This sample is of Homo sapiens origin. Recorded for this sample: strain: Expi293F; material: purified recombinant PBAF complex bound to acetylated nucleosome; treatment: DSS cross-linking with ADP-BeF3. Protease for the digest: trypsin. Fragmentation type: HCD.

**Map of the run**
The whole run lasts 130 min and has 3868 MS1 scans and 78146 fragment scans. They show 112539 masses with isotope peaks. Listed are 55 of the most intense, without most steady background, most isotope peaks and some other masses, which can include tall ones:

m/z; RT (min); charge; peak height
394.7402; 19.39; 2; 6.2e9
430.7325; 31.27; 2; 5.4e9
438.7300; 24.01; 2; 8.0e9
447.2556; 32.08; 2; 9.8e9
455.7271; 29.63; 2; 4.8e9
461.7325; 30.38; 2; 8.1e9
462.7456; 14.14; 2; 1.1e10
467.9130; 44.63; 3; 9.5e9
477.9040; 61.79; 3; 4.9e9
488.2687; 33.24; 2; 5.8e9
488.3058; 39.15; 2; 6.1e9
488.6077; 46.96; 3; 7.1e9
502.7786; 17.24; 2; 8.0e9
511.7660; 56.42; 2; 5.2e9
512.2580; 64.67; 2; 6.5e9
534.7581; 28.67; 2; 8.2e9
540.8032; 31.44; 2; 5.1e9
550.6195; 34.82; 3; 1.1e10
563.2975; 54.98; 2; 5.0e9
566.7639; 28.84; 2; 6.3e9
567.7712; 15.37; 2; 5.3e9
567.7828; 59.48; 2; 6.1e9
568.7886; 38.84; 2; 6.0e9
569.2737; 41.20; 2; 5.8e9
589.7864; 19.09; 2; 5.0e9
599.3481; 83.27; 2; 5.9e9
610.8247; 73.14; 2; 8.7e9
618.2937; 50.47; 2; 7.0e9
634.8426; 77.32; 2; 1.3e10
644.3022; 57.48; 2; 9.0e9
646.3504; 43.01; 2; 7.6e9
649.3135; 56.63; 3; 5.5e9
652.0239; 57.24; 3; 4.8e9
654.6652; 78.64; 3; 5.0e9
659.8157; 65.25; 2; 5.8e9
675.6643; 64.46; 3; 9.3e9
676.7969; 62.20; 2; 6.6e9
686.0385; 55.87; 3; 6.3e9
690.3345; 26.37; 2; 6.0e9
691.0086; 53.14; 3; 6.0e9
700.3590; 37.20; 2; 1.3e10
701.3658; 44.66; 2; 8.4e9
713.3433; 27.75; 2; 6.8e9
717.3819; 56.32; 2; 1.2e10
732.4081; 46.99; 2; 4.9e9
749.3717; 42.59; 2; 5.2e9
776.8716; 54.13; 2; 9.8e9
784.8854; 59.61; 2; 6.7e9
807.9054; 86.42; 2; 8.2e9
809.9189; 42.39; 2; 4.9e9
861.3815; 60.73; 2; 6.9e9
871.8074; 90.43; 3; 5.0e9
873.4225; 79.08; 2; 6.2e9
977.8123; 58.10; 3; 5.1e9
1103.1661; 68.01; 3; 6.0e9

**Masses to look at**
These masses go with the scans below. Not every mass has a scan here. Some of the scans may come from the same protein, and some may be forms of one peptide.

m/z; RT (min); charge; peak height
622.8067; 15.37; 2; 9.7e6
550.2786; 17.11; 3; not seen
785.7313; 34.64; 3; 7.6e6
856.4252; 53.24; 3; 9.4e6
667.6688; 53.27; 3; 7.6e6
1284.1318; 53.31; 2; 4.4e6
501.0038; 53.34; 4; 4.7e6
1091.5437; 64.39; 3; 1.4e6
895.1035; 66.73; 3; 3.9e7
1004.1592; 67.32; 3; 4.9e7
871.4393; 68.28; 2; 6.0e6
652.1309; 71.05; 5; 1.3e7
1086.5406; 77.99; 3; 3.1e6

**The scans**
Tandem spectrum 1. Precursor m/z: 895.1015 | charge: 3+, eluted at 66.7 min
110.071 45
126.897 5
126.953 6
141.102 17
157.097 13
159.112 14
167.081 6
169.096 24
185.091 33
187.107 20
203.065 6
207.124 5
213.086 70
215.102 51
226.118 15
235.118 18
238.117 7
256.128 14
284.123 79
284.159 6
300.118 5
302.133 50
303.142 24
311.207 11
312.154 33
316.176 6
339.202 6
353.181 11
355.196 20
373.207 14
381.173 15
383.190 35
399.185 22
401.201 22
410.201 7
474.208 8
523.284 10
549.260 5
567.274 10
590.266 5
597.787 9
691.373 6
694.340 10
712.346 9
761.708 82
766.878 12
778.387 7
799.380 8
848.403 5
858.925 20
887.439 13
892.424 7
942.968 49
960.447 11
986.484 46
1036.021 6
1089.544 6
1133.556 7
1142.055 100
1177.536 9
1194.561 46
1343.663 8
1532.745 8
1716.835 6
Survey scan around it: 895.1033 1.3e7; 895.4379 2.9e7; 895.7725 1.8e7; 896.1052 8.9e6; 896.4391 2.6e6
Likeliest peptide: VDSVPDVSPAPSPAGIPHGSQTIGNHF
Match probability: 99%
From: AT-rich interactive domain-containing protein 2 (ARID2, Q68CP9)
Peak annotations:
110.071 45 imm H
126.897 5 unknown
126.953 6 unknown
141.102 17 PA-CO internal
157.097 13 SP-CO internal
159.112 14 unknown
167.081 6 SP-H2O internal
169.096 24 PA internal
185.091 33 SP internal
187.107 20 a2
203.065 6 DS internal
207.124 5 PH-CO internal
213.086 70 PD internal
215.102 51 b2
226.118 15 PAG internal
235.118 18 PH internal
238.117 7 SPA-H2O internal
256.128 14 SPA internal
284.123 79 b3-H2O
284.159 6 SVP internal
300.118 5 unknown
302.133 50 b3
303.142 24 y2
311.207 11 unknown
312.154 33 VPD internal
316.176 6 unknown
339.202 6 PAGI internal
353.181 11 SPAP internal
355.196 20 VSPA internal
373.207 14 a4
381.173 15 unknown
383.190 35 b4-H2O
399.185 22 DSVP internal
401.201 22 b4
410.201 7 PSPAG internal
474.208 8 y4
523.284 10 PSPAGI internal
549.260 5 y10++
567.274 10 PDVSPA internal
590.266 5 unknown
597.787 9 y11++
691.373 6 unknown
694.340 10 b7-H2O
712.346 9 b7
761.708 82 unknown
766.878 12 y15++
778.387 7 unknown
799.380 8 b8
848.403 5 unknown
858.925 20 y17++
887.439 13 unknown
892.424 7 unknown
942.968 49 y19++
960.447 11 y9
986.484 46 y20++
1036.021 6 y21++
1089.544 6 unknown
1133.556 7 b12-H2O
1142.055 100 y23++
1177.536 9 y11-NH3
1194.561 46 y11
1343.663 8 unknown
1532.745 8 y15
1716.835 6 y17

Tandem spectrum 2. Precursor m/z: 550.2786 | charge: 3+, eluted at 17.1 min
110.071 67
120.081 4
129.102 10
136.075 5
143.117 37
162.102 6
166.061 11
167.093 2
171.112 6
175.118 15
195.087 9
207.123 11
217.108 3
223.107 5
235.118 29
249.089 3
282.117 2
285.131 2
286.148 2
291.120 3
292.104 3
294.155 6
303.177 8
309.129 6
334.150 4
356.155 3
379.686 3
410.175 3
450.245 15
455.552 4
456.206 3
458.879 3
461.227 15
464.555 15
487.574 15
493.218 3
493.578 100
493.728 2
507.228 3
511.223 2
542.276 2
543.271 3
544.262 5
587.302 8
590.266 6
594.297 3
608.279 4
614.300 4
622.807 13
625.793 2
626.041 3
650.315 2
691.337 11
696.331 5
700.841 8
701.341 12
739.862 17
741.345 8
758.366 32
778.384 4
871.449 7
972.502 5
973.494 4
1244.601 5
Likeliest peptide: GIPHGSQTIGNHFQR
Match probability: 99%
From: AT-rich interactive domain-containing protein 2 (ARID2, Q68CP9)
Peak annotations:
110.071 67 imm H
120.081 4 imm F
129.102 10 unknown
136.075 5 unknown
143.117 37 a2
162.102 6 unknown
166.061 11 unknown
167.093 2 HG-CO internal
171.112 6 b2
175.118 15 y1
195.087 9 HG internal
207.123 11 PH-CO internal
217.108 3 unknown
223.107 5 unknown
235.118 29 PH internal
249.089 3 unknown
282.117 2 HGS internal
285.131 2 unknown
286.148 2 y2-NH3
291.120 3 unknown
292.104 3 unknown
294.155 6 y4++
303.177 8 y2
309.129 6 GNH internal
334.150 4 unknown
356.155 3 unknown
379.686 3 y6++
410.175 3 HGSQ internal
450.245 15 y3
455.552 4 unknown
456.206 3 unknown
458.879 3 unknown
461.227 15 y12+++
464.555 15 unknown
487.574 15 unknown
493.218 3 unknown
493.578 100 y13+++
493.728 2 unknown
507.228 3 PHGSQ internal
511.223 2 unknown
542.276 2 unknown
543.271 3 unknown
544.262 5 unknown
587.302 8 y4
590.266 6 unknown
594.297 3 y10++
608.279 4 PHGSQT internal
614.300 4 y11-NH3++
622.807 13 y11++
625.793 2 unknown
626.041 3 unknown
650.315 2 unknown
691.337 11 y12++
696.331 5 unknown
700.841 8 unknown
701.341 12 y5
739.862 17 y13++
741.345 8 y6-NH3
758.366 32 y6
778.384 4 b8
871.449 7 y7
972.502 5 y8
973.494 4 unknown
1244.601 5 y11

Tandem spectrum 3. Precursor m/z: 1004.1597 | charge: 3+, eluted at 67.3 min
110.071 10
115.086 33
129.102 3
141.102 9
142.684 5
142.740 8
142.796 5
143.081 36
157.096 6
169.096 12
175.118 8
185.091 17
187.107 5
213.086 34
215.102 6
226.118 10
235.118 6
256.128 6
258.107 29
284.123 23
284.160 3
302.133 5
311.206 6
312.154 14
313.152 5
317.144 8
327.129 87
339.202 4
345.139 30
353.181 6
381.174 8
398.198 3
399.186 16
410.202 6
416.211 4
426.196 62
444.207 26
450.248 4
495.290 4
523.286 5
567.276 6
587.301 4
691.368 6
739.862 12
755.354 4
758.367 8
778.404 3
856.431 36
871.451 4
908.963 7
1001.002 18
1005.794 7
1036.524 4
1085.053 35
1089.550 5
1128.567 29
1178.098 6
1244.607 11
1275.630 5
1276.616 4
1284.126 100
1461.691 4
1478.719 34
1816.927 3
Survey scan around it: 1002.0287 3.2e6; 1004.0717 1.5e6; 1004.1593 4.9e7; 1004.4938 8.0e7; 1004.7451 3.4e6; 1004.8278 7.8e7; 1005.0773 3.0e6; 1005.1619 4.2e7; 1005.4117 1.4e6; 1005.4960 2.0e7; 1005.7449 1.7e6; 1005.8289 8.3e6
Against scan 2, the neutral mass is about 1361.64 Da heavier. Recurring here: that scan's y1, y3, y4, y6, y7, y11 and y13++.
Likeliest peptide: (+43.01)-VDSVPDVSPAPSPAGIPHGSQTIGNHFQR
Match probability: 85%
From: AT-rich interactive domain-containing protein 2 (ARID2, Q68CP9)
Peak annotations:
110.071 10 imm H
115.086 33 a1
129.102 3 unknown
141.102 9 PA-CO internal
142.684 5 unknown
142.740 8 unknown
142.796 5 unknown
143.081 36 b1
157.096 6 SP-CO internal
169.096 12 PA internal
175.118 8 y1
185.091 17 SP internal
187.107 5 SV internal
213.086 34 PD internal
215.102 6 DV internal
226.118 10 PAG internal
235.118 6 PH internal
256.128 6 SPA internal
258.107 29 b2
284.123 23 DSV-H2O internal
284.160 3 SVP internal
302.133 5 DSV internal
311.206 6 unknown
312.154 14 VPD internal
313.152 5 SPAG internal
317.144 8 a3
327.129 87 b3-H2O
339.202 4 PAGI internal
345.139 30 b3
353.181 6 SPAP internal
381.174 8 unknown
398.198 3 unknown
399.186 16 DSVP internal
410.202 6 PSPAG internal
416.211 4 a4
426.196 62 b4-H2O
444.207 26 b4
450.248 4 y3
495.290 4 unknown
523.286 5 PSPAGI internal
567.276 6 PDVSPA internal
587.301 4 y4
691.368 6 unknown
739.862 12 y13++
755.354 4 b7
758.367 8 y6
778.404 3 unknown
856.431 36 unknown
871.451 4 y7
908.963 7 y17++
1001.002 18 y19++
1005.794 7 unknown
1036.524 4 y20++
1085.053 35 y21++
1089.550 5 unknown
1128.567 29 y22++
1178.098 6 y23++
1244.607 11 y11
1275.630 5 y25-NH3++
1276.616 4 unknown
1284.126 100 y25++
1461.691 4 y13-NH3
1478.719 34 y13
1816.927 3 y17

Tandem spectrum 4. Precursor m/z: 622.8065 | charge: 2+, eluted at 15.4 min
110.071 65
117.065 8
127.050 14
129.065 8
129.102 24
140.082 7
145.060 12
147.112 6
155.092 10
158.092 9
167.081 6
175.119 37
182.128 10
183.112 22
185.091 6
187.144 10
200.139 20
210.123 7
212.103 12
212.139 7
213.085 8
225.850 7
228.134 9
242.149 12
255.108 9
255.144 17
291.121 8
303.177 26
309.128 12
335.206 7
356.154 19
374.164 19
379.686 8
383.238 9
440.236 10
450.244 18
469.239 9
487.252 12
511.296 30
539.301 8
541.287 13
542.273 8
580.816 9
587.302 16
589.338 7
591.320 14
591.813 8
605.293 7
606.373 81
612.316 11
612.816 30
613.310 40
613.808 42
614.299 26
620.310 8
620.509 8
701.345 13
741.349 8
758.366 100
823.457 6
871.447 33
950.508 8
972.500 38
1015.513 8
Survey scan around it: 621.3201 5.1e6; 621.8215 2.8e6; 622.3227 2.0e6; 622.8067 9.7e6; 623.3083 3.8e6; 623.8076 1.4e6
Compared with scan 2, this peptide measures about 404.22 Da lighter. Shared peaks include that scan's y2, y3, y4, y5, y6, y6++, y7 and y8. Shifted by that mass: that scan's b8 to 374.164 (b4 here).
Likeliest peptide: GSQTIGNHFQR
Match probability: 99%
From: AT-rich interactive domain-containing protein 2 (ARID2, Q68CP9)
Peak annotations:
110.071 65 imm H
117.065 8 a2
127.050 14 b2-H2O
129.065 8 unknown
129.102 24 unknown
140.082 7 unknown
145.060 12 b2
147.112 6 unknown
155.092 10 unknown
158.092 9 y1-NH3
167.081 6 unknown
175.119 37 y1
182.128 10 unknown
183.112 22 unknown
185.091 6 unknown
187.144 10 unknown
200.139 20 unknown
210.123 7 unknown
212.103 12 unknown
212.139 7 unknown
213.085 8 unknown
225.850 7 unknown
228.134 9 unknown
242.149 12 unknown
255.108 9 b3-H2O
255.144 17 unknown
291.121 8 unknown
303.177 26 y2
309.128 12 GNH internal
335.206 7 unknown
356.154 19 b4-H2O
374.164 19 b4
379.686 8 y6++
383.238 9 unknown
440.236 10 unknown
450.244 18 y3
469.239 9 b5-H2O
487.252 12 b5
511.296 30 unknown
539.301 8 unknown
541.287 13 unknown
542.273 8 y9-NH3++
580.816 9 unknown
587.302 16 y4
589.338 7 unknown
591.320 14 unknown
591.813 8 unknown
605.293 7 unknown
606.373 81 unknown
612.316 11 unknown
612.816 30 unknown
613.310 40 unknown
613.808 42 parent-H2O++
614.299 26 parent-NH3++
620.310 8 unknown
620.509 8 unknown
701.345 13 y5
741.349 8 unknown
758.366 100 y6
823.457 6 unknown
871.447 33 y7
950.508 8 unknown
972.500 38 y8
1015.513 8 unknown

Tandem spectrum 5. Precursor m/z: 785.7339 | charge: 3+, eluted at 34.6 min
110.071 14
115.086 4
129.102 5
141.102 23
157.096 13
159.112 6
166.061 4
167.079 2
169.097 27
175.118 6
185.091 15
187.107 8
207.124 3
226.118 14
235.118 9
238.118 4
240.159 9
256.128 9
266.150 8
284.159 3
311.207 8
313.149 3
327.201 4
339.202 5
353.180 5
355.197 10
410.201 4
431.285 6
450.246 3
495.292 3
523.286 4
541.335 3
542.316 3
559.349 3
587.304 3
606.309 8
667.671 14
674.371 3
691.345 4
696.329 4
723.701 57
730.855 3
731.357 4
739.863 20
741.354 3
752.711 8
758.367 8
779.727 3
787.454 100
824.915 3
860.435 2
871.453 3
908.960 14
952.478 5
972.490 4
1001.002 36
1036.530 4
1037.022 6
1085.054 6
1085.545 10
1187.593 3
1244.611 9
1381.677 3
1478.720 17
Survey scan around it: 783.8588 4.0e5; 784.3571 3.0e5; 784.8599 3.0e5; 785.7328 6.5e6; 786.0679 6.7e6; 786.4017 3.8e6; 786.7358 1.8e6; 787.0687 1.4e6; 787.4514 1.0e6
Compared with scan 2, this peptide measures about 706.37 Da heavier. The peaks in common include that scan's y3, y4, y6, y7, y8, y11, y12++ and y13++.
Likeliest peptide: VSPAPSPAGIPHGSQTIGNHFQR
Match probability: 99%
From: AT-rich interactive domain-containing protein 2 (ARID2, Q68CP9)
Peak annotations:
110.071 14 imm H
115.086 4 unknown
129.102 5 unknown
141.102 23 unknown
157.096 13 unknown
159.112 6 a2
166.061 4 unknown
167.079 2 unknown
169.097 27 b2-H2O
175.118 6 y1
185.091 15 unknown
187.107 8 b2
207.124 3 unknown
226.118 14 PAG internal
235.118 9 unknown
238.118 4 SPA-H2O internal
240.159 9 unknown
256.128 9 SPA internal
266.150 8 b3-H2O
284.159 3 b3
311.207 8 unknown
313.149 3 SPAG internal
327.201 4 a4
339.202 5 PAGI internal
353.180 5 SPAP internal
355.197 10 b4
410.201 4 PSPAG internal
431.285 6 unknown
450.246 3 y3
495.292 3 unknown
523.286 4 PSPAGI internal
541.335 3 unknown
542.316 3 unknown
559.349 3 unknown
587.304 3 y4
606.309 8 unknown
667.671 14 unknown
674.371 3 unknown
691.345 4 y12++
696.329 4 unknown
723.701 57 y21+++
730.855 3 y13-H2O++
731.357 4 y13-NH3++
739.863 20 y13++
741.354 3 unknown
752.711 8 y22+++
758.367 8 y6
779.727 3 parent-H2O+++
787.454 100 unknown
824.915 3 y15++
860.435 2 y16++
871.453 3 y7
908.960 14 y17++
952.478 5 y18++
972.490 4 y8
1001.002 36 y19++
1036.530 4 y20++
1037.022 6 unknown
1085.054 6 y21++
1085.545 10 unknown
1187.593 3 y10
1244.611 9 y11
1381.677 3 y12
1478.720 17 y13

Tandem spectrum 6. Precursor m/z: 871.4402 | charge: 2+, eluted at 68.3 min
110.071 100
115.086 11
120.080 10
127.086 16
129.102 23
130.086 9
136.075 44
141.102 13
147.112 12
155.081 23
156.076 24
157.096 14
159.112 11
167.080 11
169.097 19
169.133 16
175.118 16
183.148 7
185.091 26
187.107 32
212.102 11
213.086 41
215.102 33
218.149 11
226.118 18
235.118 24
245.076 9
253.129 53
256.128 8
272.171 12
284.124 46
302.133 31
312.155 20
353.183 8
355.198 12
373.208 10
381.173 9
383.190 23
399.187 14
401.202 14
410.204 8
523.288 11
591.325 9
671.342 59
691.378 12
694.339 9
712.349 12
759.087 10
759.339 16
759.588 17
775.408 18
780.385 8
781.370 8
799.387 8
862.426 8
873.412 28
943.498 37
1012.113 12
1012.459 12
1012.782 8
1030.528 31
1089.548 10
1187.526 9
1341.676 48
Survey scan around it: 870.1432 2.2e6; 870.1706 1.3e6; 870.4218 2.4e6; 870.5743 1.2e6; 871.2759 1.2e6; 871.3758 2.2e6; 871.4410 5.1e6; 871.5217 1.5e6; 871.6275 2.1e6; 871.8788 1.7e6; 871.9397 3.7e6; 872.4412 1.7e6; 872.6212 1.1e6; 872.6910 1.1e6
Relative to scan 1, the neutral mass is about 941.42 Da lighter. Recurring here: that scan's b2, b3, b4, b7 and b8. Moved by the same mass, divided by the ion's charge: that scan's y15 to 591.325 (y6 here), y17 to 775.408 (y8 here), y23++ to 671.342 (y14++ here).
Likeliest peptide: VDSVPDVSPAPSPAGIPH
Match probability: 99%
From: AT-rich interactive domain-containing protein 2 (ARID2, Q68CP9)
Peak annotations:
110.071 100 imm H
115.086 11 unknown
120.080 10 unknown
127.086 16 unknown
129.102 23 unknown
130.086 9 unknown
136.075 44 unknown
141.102 13 PA-CO internal
147.112 12 unknown
155.081 23 unknown
156.076 24 y1
157.096 14 SP-CO internal
159.112 11 unknown
167.080 11 SP-H2O internal
169.097 19 PA internal
169.133 16 unknown
175.118 16 unknown
183.148 7 unknown
185.091 26 SP internal
187.107 32 a2
212.102 11 unknown
213.086 41 PD internal
215.102 33 b2
218.149 11 unknown
226.118 18 PAG internal
235.118 24 y2-H2O
245.076 9 unknown
253.129 53 y2
256.128 8 SPA internal
272.171 12 unknown
284.124 46 b3-H2O
302.133 31 b3
312.155 20 VPD internal
353.183 8 SPAP internal
355.198 12 VSPA internal
373.208 10 a4
381.173 9 unknown
383.190 23 b4-H2O
399.187 14 DSVP internal
401.202 14 b4
410.204 8 PSPAG internal
523.288 11 PSPAGI internal
591.325 9 y6
671.342 59 y14++
691.378 12 unknown
694.339 9 b7-H2O
712.349 12 b7
759.087 10 unknown
759.339 16 unknown
759.588 17 unknown
775.408 18 y8
780.385 8 unknown
781.370 8 b8-H2O
799.387 8 b8
862.426 8 parent-H2O++
873.412 28 unknown
943.498 37 y10
1012.113 12 unknown
1012.459 12 unknown
1012.782 8 unknown
1030.528 31 y11
1089.548 10 unknown
1187.526 9 unknown
1341.676 48 y14

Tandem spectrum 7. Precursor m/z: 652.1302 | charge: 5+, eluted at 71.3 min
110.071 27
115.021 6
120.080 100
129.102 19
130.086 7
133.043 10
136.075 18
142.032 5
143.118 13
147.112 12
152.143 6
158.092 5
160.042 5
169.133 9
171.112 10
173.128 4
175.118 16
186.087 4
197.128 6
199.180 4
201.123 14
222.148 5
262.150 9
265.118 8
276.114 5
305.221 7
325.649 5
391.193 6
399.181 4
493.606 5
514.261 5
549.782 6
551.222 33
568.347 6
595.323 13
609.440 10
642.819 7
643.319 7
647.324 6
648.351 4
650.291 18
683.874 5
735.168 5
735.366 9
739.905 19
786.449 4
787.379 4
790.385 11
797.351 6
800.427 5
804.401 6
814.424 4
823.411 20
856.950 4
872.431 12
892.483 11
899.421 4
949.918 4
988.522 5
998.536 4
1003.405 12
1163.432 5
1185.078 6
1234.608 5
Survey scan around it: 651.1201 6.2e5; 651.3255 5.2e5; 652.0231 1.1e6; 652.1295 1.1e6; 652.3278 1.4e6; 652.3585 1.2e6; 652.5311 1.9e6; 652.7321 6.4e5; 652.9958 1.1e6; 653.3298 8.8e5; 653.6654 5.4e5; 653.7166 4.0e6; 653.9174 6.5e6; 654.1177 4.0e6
Likeliest peptide: TPVANQSSNLTATQMSFPVQGVHTVAQTVSR
Match probability: 60%
From: AT-rich interactive domain-containing protein 2 (ARID2, Q68CP9), if the peptide is right
Peak annotations:
110.071 27 imm H
115.021 6 unknown
120.080 100 imm F
129.102 19 unknown
130.086 7 unknown
133.043 10 unknown
136.075 18 unknown
142.032 5 unknown
143.118 13 unknown
147.112 12 unknown
152.143 6 unknown
158.092 5 y1-NH3
160.042 5 unknown
169.133 9 unknown
171.112 10 a2
173.128 4 unknown
175.118 16 y1
186.087 4 unknown
197.128 6 unknown
199.180 4 unknown
201.123 14 unknown
222.148 5 unknown
262.150 9 y2
265.118 8 unknown
276.114 5 unknown
305.221 7 unknown
325.649 5 unknown
391.193 6 unknown
399.181 4 unknown
493.606 5 y14+++
514.261 5 unknown
549.782 6 unknown
551.222 33 unknown
568.347 6 unknown
595.323 13 unknown
609.440 10 unknown
642.819 7 unknown
643.319 7 unknown
647.324 6 unknown
648.351 4 unknown
650.291 18 unknown
683.874 5 unknown
735.168 5 unknown
735.366 9 unknown
739.905 19 y14++
786.449 4 unknown
787.379 4 unknown
790.385 11 unknown
797.351 6 unknown
800.427 5 unknown
804.401 6 unknown
814.424 4 unknown
823.411 20 unknown
856.950 4 y16++
872.431 12 unknown
892.483 11 unknown
899.421 4 b9
949.918 4 unknown
988.522 5 unknown
998.536 4 y9
1003.405 12 unknown
1163.432 5 unknown
1185.078 6 unknown
1234.608 5 unknown

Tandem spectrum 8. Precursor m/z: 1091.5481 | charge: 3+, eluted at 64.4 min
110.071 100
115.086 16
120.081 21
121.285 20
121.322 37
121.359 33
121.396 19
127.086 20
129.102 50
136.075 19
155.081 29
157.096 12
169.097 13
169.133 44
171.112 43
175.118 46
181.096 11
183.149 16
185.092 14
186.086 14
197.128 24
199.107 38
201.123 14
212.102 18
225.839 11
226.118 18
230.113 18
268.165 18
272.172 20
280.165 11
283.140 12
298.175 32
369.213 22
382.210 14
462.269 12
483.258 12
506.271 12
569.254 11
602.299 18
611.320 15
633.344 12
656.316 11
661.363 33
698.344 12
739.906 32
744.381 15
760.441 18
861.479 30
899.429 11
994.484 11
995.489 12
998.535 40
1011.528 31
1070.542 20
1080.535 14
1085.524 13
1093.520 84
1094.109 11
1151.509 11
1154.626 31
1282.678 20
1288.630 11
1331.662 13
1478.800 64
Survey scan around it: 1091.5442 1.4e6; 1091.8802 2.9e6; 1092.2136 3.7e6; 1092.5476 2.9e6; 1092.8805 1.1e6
Likeliest peptide: TPVANQSSNLTATQM(+15.99)SFPVQGVHTVAQTVSR
Match probability: 99%
From: AT-rich interactive domain-containing protein 2 (ARID2, Q68CP9)
Peak annotations:
110.071 100 imm H
115.086 16 unknown
120.081 21 imm F
121.285 20 unknown
121.322 37 unknown
121.359 33 unknown
121.396 19 unknown
127.086 20 unknown
129.102 50 GV-CO internal
136.075 19 unknown
155.081 29 unknown
157.096 12 GV internal
169.097 13 unknown
169.133 44 PV-CO internal
171.112 43 a2
175.118 46 y1
181.096 11 b2-H2O
183.149 16 unknown
185.092 14 unknown
186.086 14 AN internal
197.128 24 PV internal
199.107 38 b2
201.123 14 TV internal
212.102 18 TQ-H2O internal
225.839 11 unknown
226.118 18 unknown
230.113 18 TQ internal
268.165 18 PVA internal
272.172 20 unknown
280.165 11 b3-H2O
283.140 12 unknown
298.175 32 b3
369.213 22 b4
382.210 14 PVAN internal
462.269 12 y4
483.258 12 b5
506.271 12 unknown
569.254 11 unknown
602.299 18 unknown
611.320 15 b6
633.344 12 unknown
656.316 11 unknown
661.363 33 y6
698.344 12 b7
739.906 32 y14++
744.381 15 unknown
760.441 18 y7
861.479 30 y8
899.429 11 b9
994.484 11 b10-H2O
995.489 12 b10-NH3
998.535 40 y9
1011.528 31 unknown
1070.542 20 unknown
1080.535 14 y20++
1085.524 13 unknown
1093.520 84 unknown
1094.109 11 unknown
1151.509 11 unknown
1154.626 31 y11
1282.678 20 y12
1288.630 11 unknown
1331.662 13 y25++
1478.800 64 y14

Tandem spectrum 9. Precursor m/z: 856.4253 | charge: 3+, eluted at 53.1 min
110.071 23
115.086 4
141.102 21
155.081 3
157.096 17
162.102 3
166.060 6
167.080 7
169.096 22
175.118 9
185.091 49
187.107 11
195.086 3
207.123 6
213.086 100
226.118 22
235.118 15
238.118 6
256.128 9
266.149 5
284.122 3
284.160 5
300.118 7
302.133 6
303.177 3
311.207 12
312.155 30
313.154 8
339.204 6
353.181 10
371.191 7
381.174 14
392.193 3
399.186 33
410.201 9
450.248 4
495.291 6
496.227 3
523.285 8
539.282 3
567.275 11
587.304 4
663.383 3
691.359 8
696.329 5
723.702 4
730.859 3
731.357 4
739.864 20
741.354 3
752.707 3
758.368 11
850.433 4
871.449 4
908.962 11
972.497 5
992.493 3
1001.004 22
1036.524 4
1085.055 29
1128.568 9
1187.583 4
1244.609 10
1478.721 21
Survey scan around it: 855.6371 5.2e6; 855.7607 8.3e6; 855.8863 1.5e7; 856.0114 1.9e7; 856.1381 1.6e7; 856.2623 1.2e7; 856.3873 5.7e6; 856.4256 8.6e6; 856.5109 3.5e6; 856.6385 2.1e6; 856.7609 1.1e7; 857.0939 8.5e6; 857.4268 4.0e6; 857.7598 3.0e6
Compared with scan 5, the neutral mass is about 212.07 Da heavier. Shared peaks include that scan's y11, y13, y13++, y17++, y19++, y20++, y21++ and y22+++. Moved by the same mass: scan 5's b2 to 399.186 (b4 here), b4 to 567.275 (b6 here).
Likeliest peptide: PDVSPAPSPAGIPHGSQTIGNHFQR
Match probability: 99%
From: AT-rich interactive domain-containing protein 2 (ARID2, Q68CP9)
Peak annotations:
110.071 23 imm H
115.086 4 unknown
141.102 21 PA-CO internal
155.081 3 unknown
157.096 17 unknown
162.102 3 unknown
166.060 6 unknown
167.080 7 unknown
169.096 22 PA internal
175.118 9 y1
185.091 49 a2
187.107 11 VS internal
195.086 3 HG internal
207.123 6 PH-CO internal
213.086 100 b2
226.118 22 PAG internal
235.118 15 PH internal
238.118 6 SPA-H2O internal
256.128 9 SPA internal
266.149 5 PAP internal
284.122 3 DVS-H2O internal
284.160 5 a3
300.118 7 unknown
302.133 6 DVS internal
303.177 3 y2
311.207 12 unknown
312.155 30 b3
313.154 8 unknown
339.204 6 PAGI internal
353.181 10 SPAP internal
371.191 7 a4
381.174 14 b4-H2O
392.193 3 unknown
399.186 33 b4
410.201 9 PSPAG internal
450.248 4 y3
495.291 6 unknown
496.227 3 unknown
523.285 8 PSPAGI internal
539.282 3 a6
567.275 11 b6
587.304 4 y4
663.383 3 unknown
691.359 8 unknown
696.329 5 unknown
723.702 4 unknown
730.859 3 y13-H2O++
731.357 4 y13-NH3++
739.864 20 y13++
741.354 3 unknown
752.707 3 y22+++
758.368 11 y6
850.433 4 parent-H2O+++
871.449 4 y7
908.962 11 y17++
972.497 5 y8
992.493 3 y19-NH3++
1001.004 22 y19++
1036.524 4 y20++
1085.055 29 y21++
1128.568 9 y22++
1187.583 4 y10
1244.609 10 y11
1478.721 21 y13

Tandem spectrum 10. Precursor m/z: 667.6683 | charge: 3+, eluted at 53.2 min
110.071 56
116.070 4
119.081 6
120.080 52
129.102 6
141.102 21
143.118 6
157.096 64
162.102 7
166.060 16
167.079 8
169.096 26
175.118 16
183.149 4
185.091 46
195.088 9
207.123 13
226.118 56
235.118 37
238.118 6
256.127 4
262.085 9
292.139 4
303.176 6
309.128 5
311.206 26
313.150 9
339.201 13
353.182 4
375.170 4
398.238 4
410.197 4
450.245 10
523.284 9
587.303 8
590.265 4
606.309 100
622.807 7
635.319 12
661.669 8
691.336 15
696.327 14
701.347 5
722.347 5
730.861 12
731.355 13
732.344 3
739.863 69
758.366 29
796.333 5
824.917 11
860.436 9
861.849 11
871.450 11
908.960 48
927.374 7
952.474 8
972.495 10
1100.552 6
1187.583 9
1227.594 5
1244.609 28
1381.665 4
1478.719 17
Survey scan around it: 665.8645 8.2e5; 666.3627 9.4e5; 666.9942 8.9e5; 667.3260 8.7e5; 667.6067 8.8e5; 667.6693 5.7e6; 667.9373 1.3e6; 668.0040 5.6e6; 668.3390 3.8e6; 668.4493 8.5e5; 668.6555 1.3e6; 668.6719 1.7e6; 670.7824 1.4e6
Relative to scan 2, the neutral mass is about 352.17 Da heavier. Recurring here: that scan's y5, y6, y7, y8, y11, y11++, y12++ and y13++. Moved by the same mass: scan 2's b2 to 523.284 (b6 here).
Likeliest peptide: PSPAGIPHGSQTIGNHFQR
Match probability: 99%
From: AT-rich interactive domain-containing protein 2 (ARID2, Q68CP9)
Peak annotations:
110.071 56 imm H
116.070 4 unknown
119.081 6 unknown
120.080 52 imm F
129.102 6 unknown
141.102 21 PA-CO internal
143.118 6 unknown
157.096 64 a2
162.102 7 unknown
166.060 16 unknown
167.079 8 b2-H2O
169.096 26 PA internal
175.118 16 y1
183.149 4 unknown
185.091 46 b2
195.088 9 HG internal
207.123 13 PH-CO internal
226.118 56 PAG internal
235.118 37 PH internal
238.118 6 SPA-H2O internal
256.127 4 SPA internal
262.085 9 unknown
292.139 4 PHG internal
303.176 6 y2
309.128 5 GNH internal
311.206 26 unknown
313.150 9 SPAG internal
339.201 13 PAGI internal
353.182 4 b4
375.170 4 unknown
398.238 4 unknown
410.197 4 unknown
450.245 10 y3
523.284 9 b6
587.303 8 y4
590.265 4 unknown
606.309 100 y17+++
622.807 7 y11++
635.319 12 y18+++
661.669 8 parent-H2O+++
691.336 15 y12++
696.327 14 unknown
701.347 5 y5
722.347 5 unknown
730.861 12 y13-H2O++
731.355 13 y13-NH3++
732.344 3 unknown
739.863 69 y13++
758.366 29 y6
796.333 5 unknown
824.917 11 y15++
860.436 9 y16++
861.849 11 unknown
871.450 11 y7
908.960 48 y17++
927.374 7 unknown
952.474 8 y18++
972.495 10 y8
1100.552 6 y9
1187.583 9 y10
1227.594 5 unknown
1244.609 28 y11
1381.665 4 y12
1478.719 17 y13

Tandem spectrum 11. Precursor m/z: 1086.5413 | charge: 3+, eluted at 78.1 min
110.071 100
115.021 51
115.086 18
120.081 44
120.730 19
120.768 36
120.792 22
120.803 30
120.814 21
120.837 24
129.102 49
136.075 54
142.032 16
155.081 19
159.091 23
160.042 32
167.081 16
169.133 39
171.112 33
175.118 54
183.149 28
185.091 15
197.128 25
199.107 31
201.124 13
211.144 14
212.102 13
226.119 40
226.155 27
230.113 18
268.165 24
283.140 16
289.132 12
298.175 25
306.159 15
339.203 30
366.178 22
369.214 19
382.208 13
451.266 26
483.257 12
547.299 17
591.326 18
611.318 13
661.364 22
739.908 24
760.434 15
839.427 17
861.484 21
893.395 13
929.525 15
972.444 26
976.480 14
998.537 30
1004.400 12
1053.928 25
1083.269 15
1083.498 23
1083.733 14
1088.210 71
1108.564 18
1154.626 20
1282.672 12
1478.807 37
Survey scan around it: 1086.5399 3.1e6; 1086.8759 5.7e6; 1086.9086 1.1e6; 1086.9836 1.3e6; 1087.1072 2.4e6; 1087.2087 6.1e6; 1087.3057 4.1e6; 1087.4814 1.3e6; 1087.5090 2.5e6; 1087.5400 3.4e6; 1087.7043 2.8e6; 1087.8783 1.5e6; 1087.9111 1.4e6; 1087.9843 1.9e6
Against scan 8, this peptide measures about 15.02 Da lighter. Recurring here: scan 8's y6, y7, y8, y9, y11, y12, y14 and y14++.
Likeliest peptide: TPVANQSSN(+0.98)LTATQMSFPVQGVHTVAQTVSR
Match probability: 65%
Next best: TPVANQSSNLTATQ(+0.98)MSFPVQGVHTVAQTVSR, 10%; TPVANQSSNLTATQMSFPVQGVHTVAQTVSR picked at isotope +1, 5%
From: AT-rich interactive domain-containing protein 2 (ARID2, Q68CP9)
Peak annotations under the best match:
110.071 100 imm H
115.021 51 unknown
115.086 18 unknown
120.081 44 imm F
120.730 19 unknown
120.768 36 unknown
120.792 22 unknown
120.803 30 unknown
120.814 21 unknown
120.837 24 unknown
129.102 49 unknown
136.075 54 unknown
142.032 16 unknown
155.081 19 unknown
159.091 23 unknown
160.042 32 unknown
167.081 16 unknown
169.133 39 unknown
171.112 33 a2
175.118 54 y1
183.149 28 unknown
185.091 15 unknown
197.128 25 unknown
199.107 31 b2
201.124 13 unknown
211.144 14 unknown
212.102 13 unknown
226.119 40 unknown
226.155 27 unknown
230.113 18 unknown
268.165 24 PVA internal
283.140 16 unknown
289.132 12 unknown
298.175 25 b3
306.159 15 unknown
339.203 30 unknown
366.178 22 unknown
369.214 19 b4
382.208 13 PVAN internal
451.266 26 unknown
483.257 12 b5
547.299 17 unknown
591.326 18 unknown
611.318 13 b6
661.364 22 y6
739.908 24 y14++
760.434 15 y7
839.427 17 unknown
861.484 21 y8
893.395 13 unknown
929.525 15 unknown
972.444 26 unknown
976.480 14 unknown
998.537 30 y9
1004.400 12 unknown
1053.928 25 unknown
1083.269 15 unknown
1083.498 23 unknown
1083.733 14 unknown
1088.210 71 unknown
1108.564 18 unknown
1154.626 20 y11
1282.672 12 y12
1478.807 37 y14

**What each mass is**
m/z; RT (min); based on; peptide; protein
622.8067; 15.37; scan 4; GSQTIGNHFQR; ARID2
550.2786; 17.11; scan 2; GIPHGSQTIGNHFQR; ARID2
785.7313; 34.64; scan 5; VSPAPSPAGIPHGSQTIGNHFQR; ARID2
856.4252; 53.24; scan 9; PDVSPAPSPAGIPHGSQTIGNHFQR; ARID2
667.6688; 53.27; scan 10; PSPAGIPHGSQTIGNHFQR; ARID2
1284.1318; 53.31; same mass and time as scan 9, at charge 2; PDVSPAPSPAGIPHGSQTIGNHFQR; ARID2
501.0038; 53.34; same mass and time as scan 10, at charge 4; PSPAGIPHGSQTIGNHFQR; ARID2
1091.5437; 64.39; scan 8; TPVANQSSNLTATQM(+15.99)SFPVQGVHTVAQTVSR; ARID2
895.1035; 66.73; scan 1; VDSVPDVSPAPSPAGIPHGSQTIGNHF; ARID2
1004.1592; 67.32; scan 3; (+43.01)-VDSVPDVSPAPSPAGIPHGSQTIGNHFQR; ARID2
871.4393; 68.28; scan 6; VDSVPDVSPAPSPAGIPH; ARID2
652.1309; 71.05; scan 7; TPVANQSSNLTATQMSFPVQGVHTVAQTVSR (uncertain); ARID2, if the peptide is right
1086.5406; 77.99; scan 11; TPVANQSSN(+0.98)LTATQMSFPVQGVHTVAQTVSR (modification uncertain); ARID2

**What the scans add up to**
- Scans 1, 2, 3, 4, 5, 6, 8, 9, 10 and 11: 9 peptides of AT-rich interactive domain-containing protein 2 (ARID2, Q68CP9). These scans cover residues 624-683 of its 1835 residues. Scan 7 may belong here too.